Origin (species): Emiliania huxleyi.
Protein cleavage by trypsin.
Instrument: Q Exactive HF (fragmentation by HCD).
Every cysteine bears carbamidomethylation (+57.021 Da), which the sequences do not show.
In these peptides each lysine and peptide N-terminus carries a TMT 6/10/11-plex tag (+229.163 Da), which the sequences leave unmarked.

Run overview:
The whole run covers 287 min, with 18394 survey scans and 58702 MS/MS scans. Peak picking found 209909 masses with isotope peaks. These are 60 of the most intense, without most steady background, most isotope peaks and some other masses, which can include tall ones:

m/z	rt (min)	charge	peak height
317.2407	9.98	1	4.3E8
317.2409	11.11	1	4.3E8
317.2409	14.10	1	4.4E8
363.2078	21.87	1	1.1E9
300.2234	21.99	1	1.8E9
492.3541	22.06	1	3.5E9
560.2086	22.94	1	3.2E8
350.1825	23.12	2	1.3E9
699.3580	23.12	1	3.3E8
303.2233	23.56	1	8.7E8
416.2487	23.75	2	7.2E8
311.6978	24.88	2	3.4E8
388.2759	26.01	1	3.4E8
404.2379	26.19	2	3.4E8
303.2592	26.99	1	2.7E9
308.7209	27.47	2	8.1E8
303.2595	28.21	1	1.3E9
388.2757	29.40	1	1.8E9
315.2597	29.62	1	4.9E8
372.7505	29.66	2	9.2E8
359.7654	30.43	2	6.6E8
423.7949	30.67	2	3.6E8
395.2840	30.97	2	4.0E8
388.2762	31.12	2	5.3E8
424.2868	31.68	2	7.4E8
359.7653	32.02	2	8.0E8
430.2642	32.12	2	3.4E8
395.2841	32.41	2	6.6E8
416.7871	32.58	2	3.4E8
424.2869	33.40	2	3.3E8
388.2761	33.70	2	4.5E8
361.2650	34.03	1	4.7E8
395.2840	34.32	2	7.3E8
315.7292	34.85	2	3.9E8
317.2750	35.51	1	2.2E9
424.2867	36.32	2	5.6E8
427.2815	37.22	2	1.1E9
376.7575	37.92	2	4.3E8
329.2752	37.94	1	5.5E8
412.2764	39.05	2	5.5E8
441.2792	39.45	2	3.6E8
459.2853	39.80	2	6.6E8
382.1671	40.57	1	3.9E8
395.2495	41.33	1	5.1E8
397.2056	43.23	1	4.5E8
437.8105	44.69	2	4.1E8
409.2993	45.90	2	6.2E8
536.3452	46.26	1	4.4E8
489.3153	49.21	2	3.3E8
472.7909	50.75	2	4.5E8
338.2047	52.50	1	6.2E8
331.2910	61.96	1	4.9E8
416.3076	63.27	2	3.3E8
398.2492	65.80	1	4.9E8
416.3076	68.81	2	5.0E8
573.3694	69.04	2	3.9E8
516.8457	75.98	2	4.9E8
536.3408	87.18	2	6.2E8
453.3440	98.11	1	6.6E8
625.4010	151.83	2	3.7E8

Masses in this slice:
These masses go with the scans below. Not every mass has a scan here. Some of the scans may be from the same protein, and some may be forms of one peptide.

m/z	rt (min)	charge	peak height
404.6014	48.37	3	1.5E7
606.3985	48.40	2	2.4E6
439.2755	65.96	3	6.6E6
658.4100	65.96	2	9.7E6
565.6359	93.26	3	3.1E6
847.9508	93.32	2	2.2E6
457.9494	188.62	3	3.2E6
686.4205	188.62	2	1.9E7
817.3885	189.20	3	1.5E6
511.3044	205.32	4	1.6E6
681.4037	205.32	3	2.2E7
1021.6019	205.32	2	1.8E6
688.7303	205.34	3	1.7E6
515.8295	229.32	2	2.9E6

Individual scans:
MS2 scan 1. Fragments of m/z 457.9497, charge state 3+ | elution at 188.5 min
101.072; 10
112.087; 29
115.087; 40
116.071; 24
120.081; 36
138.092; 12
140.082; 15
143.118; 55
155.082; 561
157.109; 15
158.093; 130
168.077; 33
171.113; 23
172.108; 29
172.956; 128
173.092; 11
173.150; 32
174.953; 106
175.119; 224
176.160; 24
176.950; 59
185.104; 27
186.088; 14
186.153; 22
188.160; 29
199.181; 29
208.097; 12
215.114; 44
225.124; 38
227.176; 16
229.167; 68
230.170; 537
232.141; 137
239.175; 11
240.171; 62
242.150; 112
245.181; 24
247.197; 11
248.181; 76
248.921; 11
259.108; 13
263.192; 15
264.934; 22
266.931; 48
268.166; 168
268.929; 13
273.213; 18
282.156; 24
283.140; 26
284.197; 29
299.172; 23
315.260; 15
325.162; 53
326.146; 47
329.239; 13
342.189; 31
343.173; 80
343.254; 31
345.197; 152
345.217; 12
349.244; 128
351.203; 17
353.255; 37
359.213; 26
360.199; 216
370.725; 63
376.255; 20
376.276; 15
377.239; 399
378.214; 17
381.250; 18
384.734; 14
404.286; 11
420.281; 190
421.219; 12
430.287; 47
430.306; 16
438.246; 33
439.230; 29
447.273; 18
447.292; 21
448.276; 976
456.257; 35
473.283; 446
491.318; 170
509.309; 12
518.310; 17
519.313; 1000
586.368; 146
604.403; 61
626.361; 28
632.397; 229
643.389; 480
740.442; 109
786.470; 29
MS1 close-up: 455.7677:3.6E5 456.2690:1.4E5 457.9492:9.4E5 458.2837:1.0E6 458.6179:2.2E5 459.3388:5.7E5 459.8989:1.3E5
Explained peaks: 175.119: y1 +R, 232.141: y2 +G, 360.199: y3 +Q, 473.283: y4 +L, 586.368: y5 +I, 643.389: y6 +G, 740.442: y7 +P, 370.725: y7++, 377.239: b1 +F, 448.276: b2 +A, 519.313: b3 +A, 632.397: b4 +L, 786.470: b6 +PG, 157.109: y1-H2O, 158.093: y1-NH3, 215.114: y2-NH3, 342.189: y3-H2O, 343.173: y3-NH3, 456.257: y4-NH3, 626.361: y6-NH3, 349.244: a1, 420.281: a2, 491.318: a3, 604.403: a4, 143.118: int GI-CO, 155.082: int PG, 171.113: int GI, 186.088: int QG, 199.181: int IL-CO, 227.176: int IL, 242.150: int LQ, 268.166: int LPG, 284.197: int GIL, 299.172: int LQG, 381.250: int LPGI, 509.309: int PGILQ, 101.072: immonium Q, 112.087: immonium R-NH3, 120.081: immonium F, 230.170: cleaved tag
Leading candidate: FAALPGILQGR [99%]

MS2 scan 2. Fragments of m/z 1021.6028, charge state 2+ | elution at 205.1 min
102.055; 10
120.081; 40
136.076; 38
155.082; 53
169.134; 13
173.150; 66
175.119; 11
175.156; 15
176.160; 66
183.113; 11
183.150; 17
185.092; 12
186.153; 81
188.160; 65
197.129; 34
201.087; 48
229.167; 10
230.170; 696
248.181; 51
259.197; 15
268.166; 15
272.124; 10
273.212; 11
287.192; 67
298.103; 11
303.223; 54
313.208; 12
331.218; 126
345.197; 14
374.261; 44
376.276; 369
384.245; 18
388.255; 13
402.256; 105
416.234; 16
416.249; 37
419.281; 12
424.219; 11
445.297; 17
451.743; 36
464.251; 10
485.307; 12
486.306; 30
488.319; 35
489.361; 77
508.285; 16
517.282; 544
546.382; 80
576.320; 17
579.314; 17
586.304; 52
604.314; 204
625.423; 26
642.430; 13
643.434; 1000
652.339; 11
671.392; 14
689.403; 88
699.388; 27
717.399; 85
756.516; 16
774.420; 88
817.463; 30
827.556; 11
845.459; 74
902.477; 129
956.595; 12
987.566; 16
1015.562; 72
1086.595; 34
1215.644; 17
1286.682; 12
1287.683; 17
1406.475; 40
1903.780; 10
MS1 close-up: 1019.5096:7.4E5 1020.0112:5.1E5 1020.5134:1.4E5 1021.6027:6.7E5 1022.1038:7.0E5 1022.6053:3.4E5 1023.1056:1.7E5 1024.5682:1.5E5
Explained peaks: 376.276: y1 +K, 489.361: y2 +L, 546.382: y3 +G, 643.434: y4 +P, 756.516: y5 +I, 827.556: y6 +A, 956.595: y7 +E, 331.218: b1 +T, 402.256: b2 +A, 517.282: b3 +D, 604.314: b4 +S, 717.399: b5 +L, 774.420: b6 +G, 845.459: b7 +A, 902.477: b8 +G, 1015.562: b9 +L, 1086.595: b10 +A, 1215.644: b11 +E, 1286.682: b12 +A, 625.423: y4-H2O, 384.245: b2-H2O, 586.304: b4-H2O, 699.388: b5-H2O, 303.223: a1, 374.261: a2, 576.320: a4, 689.403: a5, 817.463: a7, 987.566: a9, 155.082: int PG, 201.087: int AE, 268.166: int IPG, 272.124: int AEA, 102.055: immonium E, 230.170: cleaved tag, 1287.683: b12 isotope
Leading candidate: TADSLGAGLAEAIPGLK [99%]

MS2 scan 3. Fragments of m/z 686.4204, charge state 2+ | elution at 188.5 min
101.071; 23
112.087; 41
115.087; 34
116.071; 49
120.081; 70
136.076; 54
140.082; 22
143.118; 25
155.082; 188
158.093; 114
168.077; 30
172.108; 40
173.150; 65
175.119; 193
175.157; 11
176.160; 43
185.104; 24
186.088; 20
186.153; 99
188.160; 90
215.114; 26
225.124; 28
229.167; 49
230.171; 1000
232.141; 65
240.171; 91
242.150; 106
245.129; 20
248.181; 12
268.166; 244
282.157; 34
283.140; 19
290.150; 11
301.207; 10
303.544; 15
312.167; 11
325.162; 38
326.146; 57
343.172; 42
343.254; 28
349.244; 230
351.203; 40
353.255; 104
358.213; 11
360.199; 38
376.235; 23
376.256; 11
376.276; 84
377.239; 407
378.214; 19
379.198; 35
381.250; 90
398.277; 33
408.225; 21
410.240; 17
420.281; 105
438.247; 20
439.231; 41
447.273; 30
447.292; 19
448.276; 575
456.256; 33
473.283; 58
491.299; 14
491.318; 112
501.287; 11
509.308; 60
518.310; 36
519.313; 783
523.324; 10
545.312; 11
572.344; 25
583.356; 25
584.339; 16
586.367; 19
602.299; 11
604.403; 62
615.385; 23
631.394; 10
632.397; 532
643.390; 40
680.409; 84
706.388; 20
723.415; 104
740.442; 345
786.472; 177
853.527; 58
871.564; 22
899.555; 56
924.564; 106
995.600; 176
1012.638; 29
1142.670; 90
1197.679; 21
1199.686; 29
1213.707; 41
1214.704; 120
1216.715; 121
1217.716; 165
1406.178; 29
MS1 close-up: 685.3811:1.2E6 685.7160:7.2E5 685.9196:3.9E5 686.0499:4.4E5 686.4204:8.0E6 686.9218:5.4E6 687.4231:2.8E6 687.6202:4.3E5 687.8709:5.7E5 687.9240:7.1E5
Same neutral mass as scan 1, in a different charge state and at about the same time. The peaks in common include scan 1's b6, y1, y2, y3, y4, y5, y6 and y7.
Explained peaks: 175.119: y1 +R, 232.141: y2 +G, 360.199: y3 +Q, 473.283: y4 +L, 586.367: y5 +I, 643.390: y6 +G, 740.442: y7 +P, 853.527: y8 +L, 924.564: y9 +A, 995.600: y10 +A, 377.239: b1 +F, 448.276: b2 +A, 519.313: b3 +A, 632.397: b4 +L, 786.472: b6 +PG, 899.555: b7 +I, 1012.638: b8 +L, 158.093: y1-NH3, 215.114: y2-NH3, 343.172: y3-NH3, 456.256: y4-NH3, 723.415: y7-NH3, 349.244: a1, 420.281: a2, 491.318: a3, 604.403: a4, 871.564: a7, 155.082: int PG, 186.088: int QG, 242.150: int LQ, 268.166: int LPG, 381.250: int LPGI, 509.308: int PGILQ, 101.071: immonium Q, 112.087: immonium R-NH3, 120.081: immonium F, 230.171: cleaved tag
Leading candidate: FAALPGILQGR [99%]

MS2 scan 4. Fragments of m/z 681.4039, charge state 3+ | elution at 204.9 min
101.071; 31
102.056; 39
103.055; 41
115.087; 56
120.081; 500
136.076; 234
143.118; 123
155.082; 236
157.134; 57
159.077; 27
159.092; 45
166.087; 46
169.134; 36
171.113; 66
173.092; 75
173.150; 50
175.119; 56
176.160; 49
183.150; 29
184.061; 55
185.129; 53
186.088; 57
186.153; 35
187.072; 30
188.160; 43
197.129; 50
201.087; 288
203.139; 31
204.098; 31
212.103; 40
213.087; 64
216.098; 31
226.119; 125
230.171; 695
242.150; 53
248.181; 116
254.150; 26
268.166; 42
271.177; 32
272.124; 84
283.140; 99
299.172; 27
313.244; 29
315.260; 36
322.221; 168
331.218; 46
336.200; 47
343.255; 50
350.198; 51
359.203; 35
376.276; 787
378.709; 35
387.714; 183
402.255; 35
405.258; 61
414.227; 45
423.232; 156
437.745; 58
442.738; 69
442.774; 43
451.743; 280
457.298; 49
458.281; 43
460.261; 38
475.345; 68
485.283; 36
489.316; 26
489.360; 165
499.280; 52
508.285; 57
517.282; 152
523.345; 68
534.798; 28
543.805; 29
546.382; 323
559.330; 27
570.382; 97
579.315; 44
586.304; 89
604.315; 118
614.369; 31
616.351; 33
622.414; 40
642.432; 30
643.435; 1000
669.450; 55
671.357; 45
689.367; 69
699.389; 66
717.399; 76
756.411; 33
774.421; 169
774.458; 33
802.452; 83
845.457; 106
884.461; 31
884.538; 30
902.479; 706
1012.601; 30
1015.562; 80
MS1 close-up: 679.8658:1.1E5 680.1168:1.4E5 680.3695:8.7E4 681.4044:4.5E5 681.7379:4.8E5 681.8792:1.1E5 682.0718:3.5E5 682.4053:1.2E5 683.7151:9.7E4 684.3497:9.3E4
Same neutral mass as scan 2, in a different charge state and at about the same time. Recurring here: scan 2's b6, b7, b8, b9, y1, y2, y3 and y4.
Explained peaks: 376.276: y1 +K, 489.360: y2 +L, 546.382: y3 +G, 643.435: y4 +P, 322.221: y4++, 331.218: b1 +T, 402.255: b2 +A, 517.282: b3 +D, 604.315: b4 +S, 717.399: b5 +L, 774.421: b6 +G, 845.457: b7 +A, 902.479: b8 +G, 1015.562: b9 +L, 586.304: b4-H2O, 699.389: b5-H2O, 756.411: b6-H2O, 884.461: b8-H2O, 143.118: int LG-CO, 155.082: int PG, 157.134: int LA-CO, 159.077: int AD-CO, 171.113: int LG, 173.092: int AE-CO, 185.129: int LA, 186.088: int GAG, 187.072: int AD, 201.087: int AE, 242.150: int LGA, 268.166: int IPG, 272.124: int AEA, 299.172: int LGAG, 102.056: immonium E, 230.171: cleaved tag
Leading candidate: TADSLGAGLAEAIPGLK [99%]

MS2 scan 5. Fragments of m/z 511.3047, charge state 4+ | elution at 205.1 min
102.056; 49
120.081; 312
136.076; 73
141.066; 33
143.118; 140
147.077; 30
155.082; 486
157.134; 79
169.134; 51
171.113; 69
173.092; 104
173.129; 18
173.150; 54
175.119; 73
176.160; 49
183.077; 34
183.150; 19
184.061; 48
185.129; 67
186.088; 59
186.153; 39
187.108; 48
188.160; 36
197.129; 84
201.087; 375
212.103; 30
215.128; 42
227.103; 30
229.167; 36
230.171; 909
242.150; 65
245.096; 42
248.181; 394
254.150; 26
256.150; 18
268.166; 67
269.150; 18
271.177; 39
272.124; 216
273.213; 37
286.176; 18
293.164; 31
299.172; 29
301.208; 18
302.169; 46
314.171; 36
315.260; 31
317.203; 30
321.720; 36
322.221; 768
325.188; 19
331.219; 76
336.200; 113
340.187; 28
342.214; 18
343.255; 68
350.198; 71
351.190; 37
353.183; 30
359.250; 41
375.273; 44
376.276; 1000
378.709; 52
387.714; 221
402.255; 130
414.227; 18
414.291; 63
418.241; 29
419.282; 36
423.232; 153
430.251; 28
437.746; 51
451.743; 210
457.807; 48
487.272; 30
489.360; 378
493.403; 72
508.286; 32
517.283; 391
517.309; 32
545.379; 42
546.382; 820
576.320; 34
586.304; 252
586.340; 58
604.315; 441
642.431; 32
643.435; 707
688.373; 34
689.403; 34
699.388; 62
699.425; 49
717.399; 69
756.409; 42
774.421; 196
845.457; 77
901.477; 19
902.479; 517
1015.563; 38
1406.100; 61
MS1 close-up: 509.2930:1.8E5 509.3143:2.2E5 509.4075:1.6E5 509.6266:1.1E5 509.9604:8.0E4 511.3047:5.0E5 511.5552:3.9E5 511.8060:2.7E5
Same neutral mass as scan 4, at another charge and at about the same time. Shared peaks include scan 4's b7, b8, b9, y1, y2, y3, y4 and y4++.
Explained peaks: 376.276: y1 +K, 489.360: y2 +L, 546.382: y3 +G, 643.435: y4 +P, 322.221: y4++, 331.219: b1 +T, 402.255: b2 +A, 517.283: b3 +D, 604.315: b4 +S, 717.399: b5 +L, 774.421: b6 +G, 845.457: b7 +A, 902.479: b8 +G, 1015.563: b9 +L, 359.250: y1-NH3, 586.304: b4-H2O, 699.388: b5-H2O, 756.409: b6-H2O, 576.320: a4, 689.403: a5, 143.118: int LG-CO, 155.082: int PG, 157.134: int LA-CO, 171.113: int LG, 173.092: int AE-CO, 183.077: int AE-H2O, 185.129: int LA, 186.088: int GAG, 201.087: int AE, 242.150: int LGA, 268.166: int IPG, 272.124: int AEA, 299.172: int LGAG, 314.171: int LAE, 102.056: immonium E, 230.171: cleaved tag
Leading candidate: TADSLGAGLAEAIPGLK [99%]

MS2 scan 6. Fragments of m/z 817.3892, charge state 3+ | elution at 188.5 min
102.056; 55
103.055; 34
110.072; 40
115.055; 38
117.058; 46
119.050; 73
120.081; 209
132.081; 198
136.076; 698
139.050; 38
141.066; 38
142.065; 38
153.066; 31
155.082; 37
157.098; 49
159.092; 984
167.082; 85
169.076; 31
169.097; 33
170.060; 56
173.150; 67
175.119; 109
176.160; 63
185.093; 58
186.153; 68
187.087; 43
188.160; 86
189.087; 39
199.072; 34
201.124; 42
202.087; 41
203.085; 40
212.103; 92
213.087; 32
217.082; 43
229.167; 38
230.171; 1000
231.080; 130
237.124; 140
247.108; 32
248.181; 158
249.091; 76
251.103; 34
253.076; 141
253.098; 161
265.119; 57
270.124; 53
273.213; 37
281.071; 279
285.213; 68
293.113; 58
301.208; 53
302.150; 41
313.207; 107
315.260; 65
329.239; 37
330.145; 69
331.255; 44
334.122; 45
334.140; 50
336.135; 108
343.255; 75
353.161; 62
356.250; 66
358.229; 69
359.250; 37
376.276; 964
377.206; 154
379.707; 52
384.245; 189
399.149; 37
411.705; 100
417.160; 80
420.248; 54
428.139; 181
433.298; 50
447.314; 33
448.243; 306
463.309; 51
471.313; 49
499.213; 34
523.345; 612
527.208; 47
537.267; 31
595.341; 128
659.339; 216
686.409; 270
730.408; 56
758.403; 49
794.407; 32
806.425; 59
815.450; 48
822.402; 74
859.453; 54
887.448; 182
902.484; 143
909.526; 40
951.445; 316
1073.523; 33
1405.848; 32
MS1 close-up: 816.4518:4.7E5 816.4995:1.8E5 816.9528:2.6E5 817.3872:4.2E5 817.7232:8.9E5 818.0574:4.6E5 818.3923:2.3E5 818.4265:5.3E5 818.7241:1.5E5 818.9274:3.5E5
Explained peaks: 376.276: y1 +K, 523.345: y2 +F, 686.409: y3 +Y, 815.450: y4 +E, 902.484: y5 +S, 377.206: b1 +M(+15.99), 448.243: b2 +A, 659.339: b4 +PN, 822.402: b5 +Y, 951.445: b6 +E, 359.250: y1-NH3, 384.245: b2-CH4SO, 595.341: b4-CH4SO, 758.403: b5-CH4SO, 887.448: b6-CH4SO, 1073.523: b7-CH4SO, 420.248: a2, 794.407: a5, 169.097: int AP, 189.087: int SE-CO, 199.072: int SE-H2O, 212.103: int PN, 217.082: int SE, 231.080: int M(+15.99)T-H2O, 237.124: int TY-CO, 247.108: int TY-H2O, 249.091: int M(+15.99)T, 251.103: int YS, 265.119: int TY, 293.113: int YE, 334.122: int WM(+15.99), 102.056: immonium E, 120.081: immonium F, 136.076: immonium Y, 159.092: immonium W, 230.171: cleaved tag
Leading candidate: M(+15.99)APNYEWM(+15.99)TYSEYFK [99%]

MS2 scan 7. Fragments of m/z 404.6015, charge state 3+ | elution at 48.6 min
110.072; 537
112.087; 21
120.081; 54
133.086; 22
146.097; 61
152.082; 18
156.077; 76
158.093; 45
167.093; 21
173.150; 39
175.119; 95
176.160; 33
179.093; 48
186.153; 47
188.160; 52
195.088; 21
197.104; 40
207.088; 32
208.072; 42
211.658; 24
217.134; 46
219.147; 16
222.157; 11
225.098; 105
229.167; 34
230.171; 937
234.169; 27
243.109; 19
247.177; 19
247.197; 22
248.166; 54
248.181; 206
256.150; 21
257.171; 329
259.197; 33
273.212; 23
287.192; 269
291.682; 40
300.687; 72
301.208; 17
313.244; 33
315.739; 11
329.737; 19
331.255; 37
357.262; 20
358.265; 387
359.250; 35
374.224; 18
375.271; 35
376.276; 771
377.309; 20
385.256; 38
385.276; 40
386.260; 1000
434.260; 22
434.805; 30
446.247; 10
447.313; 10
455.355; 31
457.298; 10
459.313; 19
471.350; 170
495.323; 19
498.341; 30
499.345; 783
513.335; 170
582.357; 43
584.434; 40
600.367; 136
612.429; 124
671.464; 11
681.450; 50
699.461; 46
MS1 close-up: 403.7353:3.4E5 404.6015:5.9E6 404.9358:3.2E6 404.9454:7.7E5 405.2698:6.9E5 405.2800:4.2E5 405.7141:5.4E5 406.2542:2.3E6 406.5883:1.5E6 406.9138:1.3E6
Explained peaks: 376.276: y1 +K, 513.335: y2 +H, 257.171: y2++, 600.367: y3 +S, 300.687: y3++, 287.192: b1 +G, 386.260: b2 +V, 499.345: b3 +L, 612.429: b4 +I, 699.461: b5 +S, 359.250: y1-NH3, 495.323: y2-H2O, 582.357: y3-H2O, 291.682: y3-H2O++, 681.450: b5-H2O, 259.197: a1, 358.265: a2, 471.350: a3, 584.434: a4, 671.464: a5, 197.104: int SH-CO, 207.088: int SH-H2O, 225.098: int SH, 110.072: immonium H, 230.171: cleaved tag
Leading candidate: GVLISHK [98%]

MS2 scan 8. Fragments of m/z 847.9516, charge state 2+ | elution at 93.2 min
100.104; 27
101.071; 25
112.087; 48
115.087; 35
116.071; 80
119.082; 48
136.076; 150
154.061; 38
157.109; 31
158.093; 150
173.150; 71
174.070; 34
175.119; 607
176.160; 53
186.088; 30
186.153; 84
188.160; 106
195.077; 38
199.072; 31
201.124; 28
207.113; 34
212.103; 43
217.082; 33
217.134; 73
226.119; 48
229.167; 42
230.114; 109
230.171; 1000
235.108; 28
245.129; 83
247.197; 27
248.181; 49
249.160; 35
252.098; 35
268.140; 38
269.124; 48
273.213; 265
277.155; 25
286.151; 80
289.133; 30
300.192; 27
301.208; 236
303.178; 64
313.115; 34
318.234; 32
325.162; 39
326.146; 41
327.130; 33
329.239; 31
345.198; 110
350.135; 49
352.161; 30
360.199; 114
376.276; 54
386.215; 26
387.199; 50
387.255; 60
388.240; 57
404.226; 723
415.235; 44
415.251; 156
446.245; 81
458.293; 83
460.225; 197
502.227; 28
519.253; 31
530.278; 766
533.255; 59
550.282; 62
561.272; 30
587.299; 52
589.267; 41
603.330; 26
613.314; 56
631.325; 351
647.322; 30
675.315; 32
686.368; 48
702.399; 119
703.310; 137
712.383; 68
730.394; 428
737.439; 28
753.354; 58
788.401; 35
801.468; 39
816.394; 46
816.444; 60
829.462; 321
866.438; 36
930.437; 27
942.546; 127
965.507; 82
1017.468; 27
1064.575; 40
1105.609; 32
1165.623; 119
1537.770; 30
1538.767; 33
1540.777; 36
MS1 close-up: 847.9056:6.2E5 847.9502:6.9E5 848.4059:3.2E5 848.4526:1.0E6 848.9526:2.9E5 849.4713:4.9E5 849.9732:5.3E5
Explained peaks: 175.119: y1 +R, 303.178: y2 +Q, 404.226: y3 +T, 519.253: y4 +D, 753.354: y6 +YA, 866.438: y7 +I, 965.507: y8 +V, 1064.575: y9 +V, 1165.623: y10 +T, 301.208: b1 +A, 415.251: b2 +N, 530.278: b3 +D, 631.325: b4 +T, 730.394: b5 +V, 829.462: b6 +V, 942.546: b7 +I, 1105.609: b8 +Y, 157.109: y1-H2O, 158.093: y1-NH3, 286.151: y2-NH3, 386.215: y3-H2O, 387.199: y3-NH3, 502.227: y4-NH3, 613.314: b4-H2O, 712.383: b5-H2O, 273.213: a1, 387.255: a2, 603.330: a4, 702.399: a5, 801.468: a6, 199.072: int DT-H2O, 201.124: int TV, 207.113: int YA-CO, 212.103: int TQ-H2O, 217.082: int DT, 230.114: int TQ, 235.108: int YA, 249.160: int IY-CO, 277.155: int IY, 300.192: int TVV, 350.135: int YAD, 101.071: immonium Q, 112.087: immonium R-NH3, 136.076: immonium Y, 230.171: cleaved tag
Leading candidate: ANDTVVIYADTQR [99%]

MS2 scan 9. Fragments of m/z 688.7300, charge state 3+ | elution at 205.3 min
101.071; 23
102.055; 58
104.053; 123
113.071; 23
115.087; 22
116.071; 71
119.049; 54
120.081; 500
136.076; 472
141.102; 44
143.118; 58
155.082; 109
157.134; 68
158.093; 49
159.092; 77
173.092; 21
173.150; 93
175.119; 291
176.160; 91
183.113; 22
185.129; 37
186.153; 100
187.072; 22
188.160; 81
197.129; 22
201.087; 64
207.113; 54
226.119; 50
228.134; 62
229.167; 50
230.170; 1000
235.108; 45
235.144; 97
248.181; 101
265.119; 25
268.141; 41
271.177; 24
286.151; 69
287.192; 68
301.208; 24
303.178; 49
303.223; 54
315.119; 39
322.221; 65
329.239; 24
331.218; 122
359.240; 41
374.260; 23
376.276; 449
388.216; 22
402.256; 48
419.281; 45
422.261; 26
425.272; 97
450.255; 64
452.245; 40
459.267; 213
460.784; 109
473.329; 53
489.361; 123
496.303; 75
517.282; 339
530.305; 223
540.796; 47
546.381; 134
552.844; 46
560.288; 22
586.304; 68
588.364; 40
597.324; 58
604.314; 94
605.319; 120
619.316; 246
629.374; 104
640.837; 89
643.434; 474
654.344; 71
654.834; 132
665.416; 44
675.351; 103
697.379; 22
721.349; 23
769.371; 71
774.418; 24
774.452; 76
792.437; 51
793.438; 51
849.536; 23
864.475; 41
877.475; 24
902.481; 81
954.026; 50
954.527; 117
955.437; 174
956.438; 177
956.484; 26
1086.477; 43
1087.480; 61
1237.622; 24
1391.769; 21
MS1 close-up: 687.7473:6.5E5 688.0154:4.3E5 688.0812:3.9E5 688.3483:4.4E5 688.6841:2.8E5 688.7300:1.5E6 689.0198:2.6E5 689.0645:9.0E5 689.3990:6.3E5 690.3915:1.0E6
Against scan 2, this peptide measures about 21.98 Da heavier. Shared peaks include scan 2's b3, b4, b6, b8, y1, y2, y3 and y4. Shifted by that mass: scan 2's b11 to 1237.622.
Explained peaks: 376.276: y1 +K, 489.361: y2 +L, 546.381: y3 +G, 643.434: y4 +P, 322.221: y4++, 774.452: y14++, 331.218: b1 +T, 402.256: b2 +A, 517.282: b3 +D, 604.314: b4 +S, 774.418: b6 +LG, 902.481: b8 +AG, 1237.622: b11 +LAE(+21.98), 586.304: b4-H2O, 303.223: a1, 374.260: a2, 230.170: cleaved tag
Leading candidate: TADSLGAGLAEAIPGLK with a sodium ion in place of a proton (+21.982 Da) (unlocalised) [90%]

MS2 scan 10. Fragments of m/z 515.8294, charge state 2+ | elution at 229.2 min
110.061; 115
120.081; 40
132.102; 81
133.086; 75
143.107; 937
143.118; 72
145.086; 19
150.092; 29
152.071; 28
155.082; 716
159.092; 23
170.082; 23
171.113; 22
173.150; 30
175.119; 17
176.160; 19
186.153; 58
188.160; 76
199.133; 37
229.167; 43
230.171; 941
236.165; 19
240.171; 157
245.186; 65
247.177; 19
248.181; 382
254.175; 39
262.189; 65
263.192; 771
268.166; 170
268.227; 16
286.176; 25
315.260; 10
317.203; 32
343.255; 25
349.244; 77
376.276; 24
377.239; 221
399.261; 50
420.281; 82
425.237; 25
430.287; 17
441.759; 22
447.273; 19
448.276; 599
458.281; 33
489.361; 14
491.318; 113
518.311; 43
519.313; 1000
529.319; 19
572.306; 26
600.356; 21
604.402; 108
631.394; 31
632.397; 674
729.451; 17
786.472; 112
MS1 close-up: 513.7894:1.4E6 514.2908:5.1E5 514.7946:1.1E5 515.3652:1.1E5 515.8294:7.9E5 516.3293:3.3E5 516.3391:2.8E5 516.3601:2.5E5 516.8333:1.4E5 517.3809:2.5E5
Compared with scan 3, this peptide measures about 341.18 Da lighter. The peaks in common include that scan's b1, b2, b3, b4 and b6. Shifted by that mass: that scan's y4 to 132.102 (y1 here), y5 to 245.186 (y2 here), y7 to 399.261 (y4 here).
Explained peaks: 132.102: y1 +L, 245.186: y2 +I, 399.261: y4 +PG, 377.239: b1 +F, 448.276: b2 +A, 519.313: b3 +A, 632.397: b4 +L, 729.451: b5 +P, 786.472: b6 +G, 349.244: a1, 420.281: a2, 491.318: a3, 604.402: a4, 268.166: int LPG, 120.081: immonium F, 230.171: cleaved tag
Leading candidate: FAALPGIL [99%]

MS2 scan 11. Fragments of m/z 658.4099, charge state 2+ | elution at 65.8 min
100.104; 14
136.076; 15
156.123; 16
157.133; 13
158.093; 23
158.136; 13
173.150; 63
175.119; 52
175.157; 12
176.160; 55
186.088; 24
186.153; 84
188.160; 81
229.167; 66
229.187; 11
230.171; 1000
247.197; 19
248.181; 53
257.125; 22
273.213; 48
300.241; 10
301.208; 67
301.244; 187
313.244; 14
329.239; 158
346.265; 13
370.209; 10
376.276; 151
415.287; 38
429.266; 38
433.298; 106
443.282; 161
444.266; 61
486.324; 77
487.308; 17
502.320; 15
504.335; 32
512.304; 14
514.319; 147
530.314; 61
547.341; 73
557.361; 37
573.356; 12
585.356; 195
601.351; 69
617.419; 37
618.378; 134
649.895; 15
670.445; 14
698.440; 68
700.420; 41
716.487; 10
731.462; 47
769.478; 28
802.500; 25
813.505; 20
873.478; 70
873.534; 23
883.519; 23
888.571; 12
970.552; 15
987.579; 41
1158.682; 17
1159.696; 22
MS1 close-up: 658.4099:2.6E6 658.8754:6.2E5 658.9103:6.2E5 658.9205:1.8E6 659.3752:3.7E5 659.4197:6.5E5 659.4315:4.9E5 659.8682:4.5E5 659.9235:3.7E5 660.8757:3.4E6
Explained peaks: 376.276: y1 +K, 433.298: y2 +G, 547.341: y3 +N, 618.378: y4 +A, 731.462: y5 +I, 802.500: y6 +A, 873.534: y7 +A, 987.579: y8 +N, 329.239: b1 +V, 443.282: b2 +N, 514.319: b3 +A, 585.356: b4 +A, 698.440: b5 +I, 769.478: b6 +A, 883.519: b7 +N, 530.314: y3-NH3, 601.351: y4-NH3, 970.552: y8-NH3, 301.244: a1, 415.287: a2, 486.324: a3, 557.361: a4, 670.445: a5, 649.895: parent-NH3++, 158.093: int NA-CO, 186.088: int NA, 257.125: int NAA, 370.209: int NAAI, 230.171: cleaved tag
Leading candidate: VNAAIANGK [99%]
Likely also present: AQTAVLQK/2 at m/z 658.92, with 429.266: b2, 504.335: y2, 617.419: y3, 700.420: b5, 716.487: y4, 813.505: b6, 888.571: y6

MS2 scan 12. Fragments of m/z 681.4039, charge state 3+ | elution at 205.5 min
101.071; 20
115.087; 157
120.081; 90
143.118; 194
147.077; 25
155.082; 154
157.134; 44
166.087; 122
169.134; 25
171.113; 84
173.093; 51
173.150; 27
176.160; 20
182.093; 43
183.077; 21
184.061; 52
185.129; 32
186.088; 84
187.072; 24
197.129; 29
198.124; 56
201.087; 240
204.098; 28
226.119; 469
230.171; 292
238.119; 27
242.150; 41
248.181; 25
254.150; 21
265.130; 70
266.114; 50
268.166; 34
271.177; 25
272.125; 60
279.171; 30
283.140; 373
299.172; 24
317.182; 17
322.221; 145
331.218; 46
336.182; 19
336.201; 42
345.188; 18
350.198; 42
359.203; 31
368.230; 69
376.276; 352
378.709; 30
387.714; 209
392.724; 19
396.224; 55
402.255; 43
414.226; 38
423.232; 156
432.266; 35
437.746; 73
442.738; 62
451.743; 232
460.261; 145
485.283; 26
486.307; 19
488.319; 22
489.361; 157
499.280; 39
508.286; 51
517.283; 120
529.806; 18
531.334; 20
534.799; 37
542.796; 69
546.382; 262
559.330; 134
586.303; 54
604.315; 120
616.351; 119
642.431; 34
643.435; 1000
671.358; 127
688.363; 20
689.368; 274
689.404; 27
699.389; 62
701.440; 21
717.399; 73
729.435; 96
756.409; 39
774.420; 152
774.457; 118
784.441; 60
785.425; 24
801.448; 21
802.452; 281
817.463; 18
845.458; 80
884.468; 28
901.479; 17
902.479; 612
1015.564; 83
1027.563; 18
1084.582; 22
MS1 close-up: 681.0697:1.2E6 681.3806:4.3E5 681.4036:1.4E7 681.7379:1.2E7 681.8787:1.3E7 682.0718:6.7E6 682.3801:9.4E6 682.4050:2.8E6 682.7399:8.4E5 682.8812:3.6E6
Same precursor as scan 4. Shared peaks include that scan's b7, b8, b9, y1, y2, y3, y4 and y4++.
Explained peaks: 376.276: y1 +K, 489.361: y2 +L, 546.382: y3 +G, 643.435: y4 +P, 322.221: y4++, 331.218: b1 +T, 402.255: b2 +A, 517.283: b3 +D, 604.315: b4 +S, 717.399: b5 +L, 774.420: b6 +G, 845.458: b7 +A, 902.479: b8 +G, 1015.564: b9 +L, 586.303: b4-H2O, 699.389: b5-H2O, 756.409: b6-H2O, 884.468: b8-H2O, 689.404: a5, 817.463: a7, 186.088: int GAG, 242.150: int LGA, 268.166: int IPG, 272.125: int AEA, 299.172: int LGAG, 230.171: cleaved tag
Leading candidate: TADSLGAGLAEAIPGLK [99%]

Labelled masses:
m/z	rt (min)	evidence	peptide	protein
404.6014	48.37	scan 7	GVLISHK	AMP-dependent synthetase/ligase domain-containing protein (R1BZG5)
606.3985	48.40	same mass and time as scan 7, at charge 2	GVLISHK	AMP-dependent synthetase/ligase domain-containing protein (R1BZG5)
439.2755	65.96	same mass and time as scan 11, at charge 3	VNAAIANGK	AMP-dependent synthetase/ligase domain-containing protein (R1BZG5)
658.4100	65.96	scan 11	VNAAIANGK	AMP-dependent synthetase/ligase domain-containing protein (R1BZG5)
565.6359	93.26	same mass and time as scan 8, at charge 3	ANDTVVIYADTQR	AMP-dependent synthetase/ligase domain-containing protein (R1BZG5)
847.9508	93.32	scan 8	ANDTVVIYADTQR	AMP-dependent synthetase/ligase domain-containing protein (R1BZG5)
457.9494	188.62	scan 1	FAALPGILQGR	AMP-dependent synthetase/ligase domain-containing protein (R1BZG5)
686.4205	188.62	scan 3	FAALPGILQGR	AMP-dependent synthetase/ligase domain-containing protein (R1BZG5)
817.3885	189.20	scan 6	M(+15.99)APNYEWM(+15.99)TYSEYFK	AMP-dependent synthetase/ligase domain-containing protein (R1BZG5)
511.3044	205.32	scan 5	TADSLGAGLAEAIPGLK	AMP-dependent synthetase/ligase domain-containing protein (R1BZG5)
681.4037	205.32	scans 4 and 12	TADSLGAGLAEAIPGLK	AMP-dependent synthetase/ligase domain-containing protein (R1BZG5)
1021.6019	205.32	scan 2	TADSLGAGLAEAIPGLK	AMP-dependent synthetase/ligase domain-containing protein (R1BZG5)
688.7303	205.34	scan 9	TADSLGAGLAEAIPGLK with a sodium ion in place of a proton (+21.982 Da); the site is not settled	AMP-dependent synthetase/ligase domain-containing protein (R1BZG5)
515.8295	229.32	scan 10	FAALPGIL	AMP-dependent synthetase/ligase domain-containing protein (R1BZG5)

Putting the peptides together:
- Scans 1, 2, 3, 4, 5, 6, 7, 8, 9, 10, 11 and 12: 7 peptides of AMP-dependent synthetase/ligase domain-containing protein (EMIHUDRAFT_459357, R1BZG5). These scans cover residues 66-110, 207-213 and 282-301 of its 573 residues.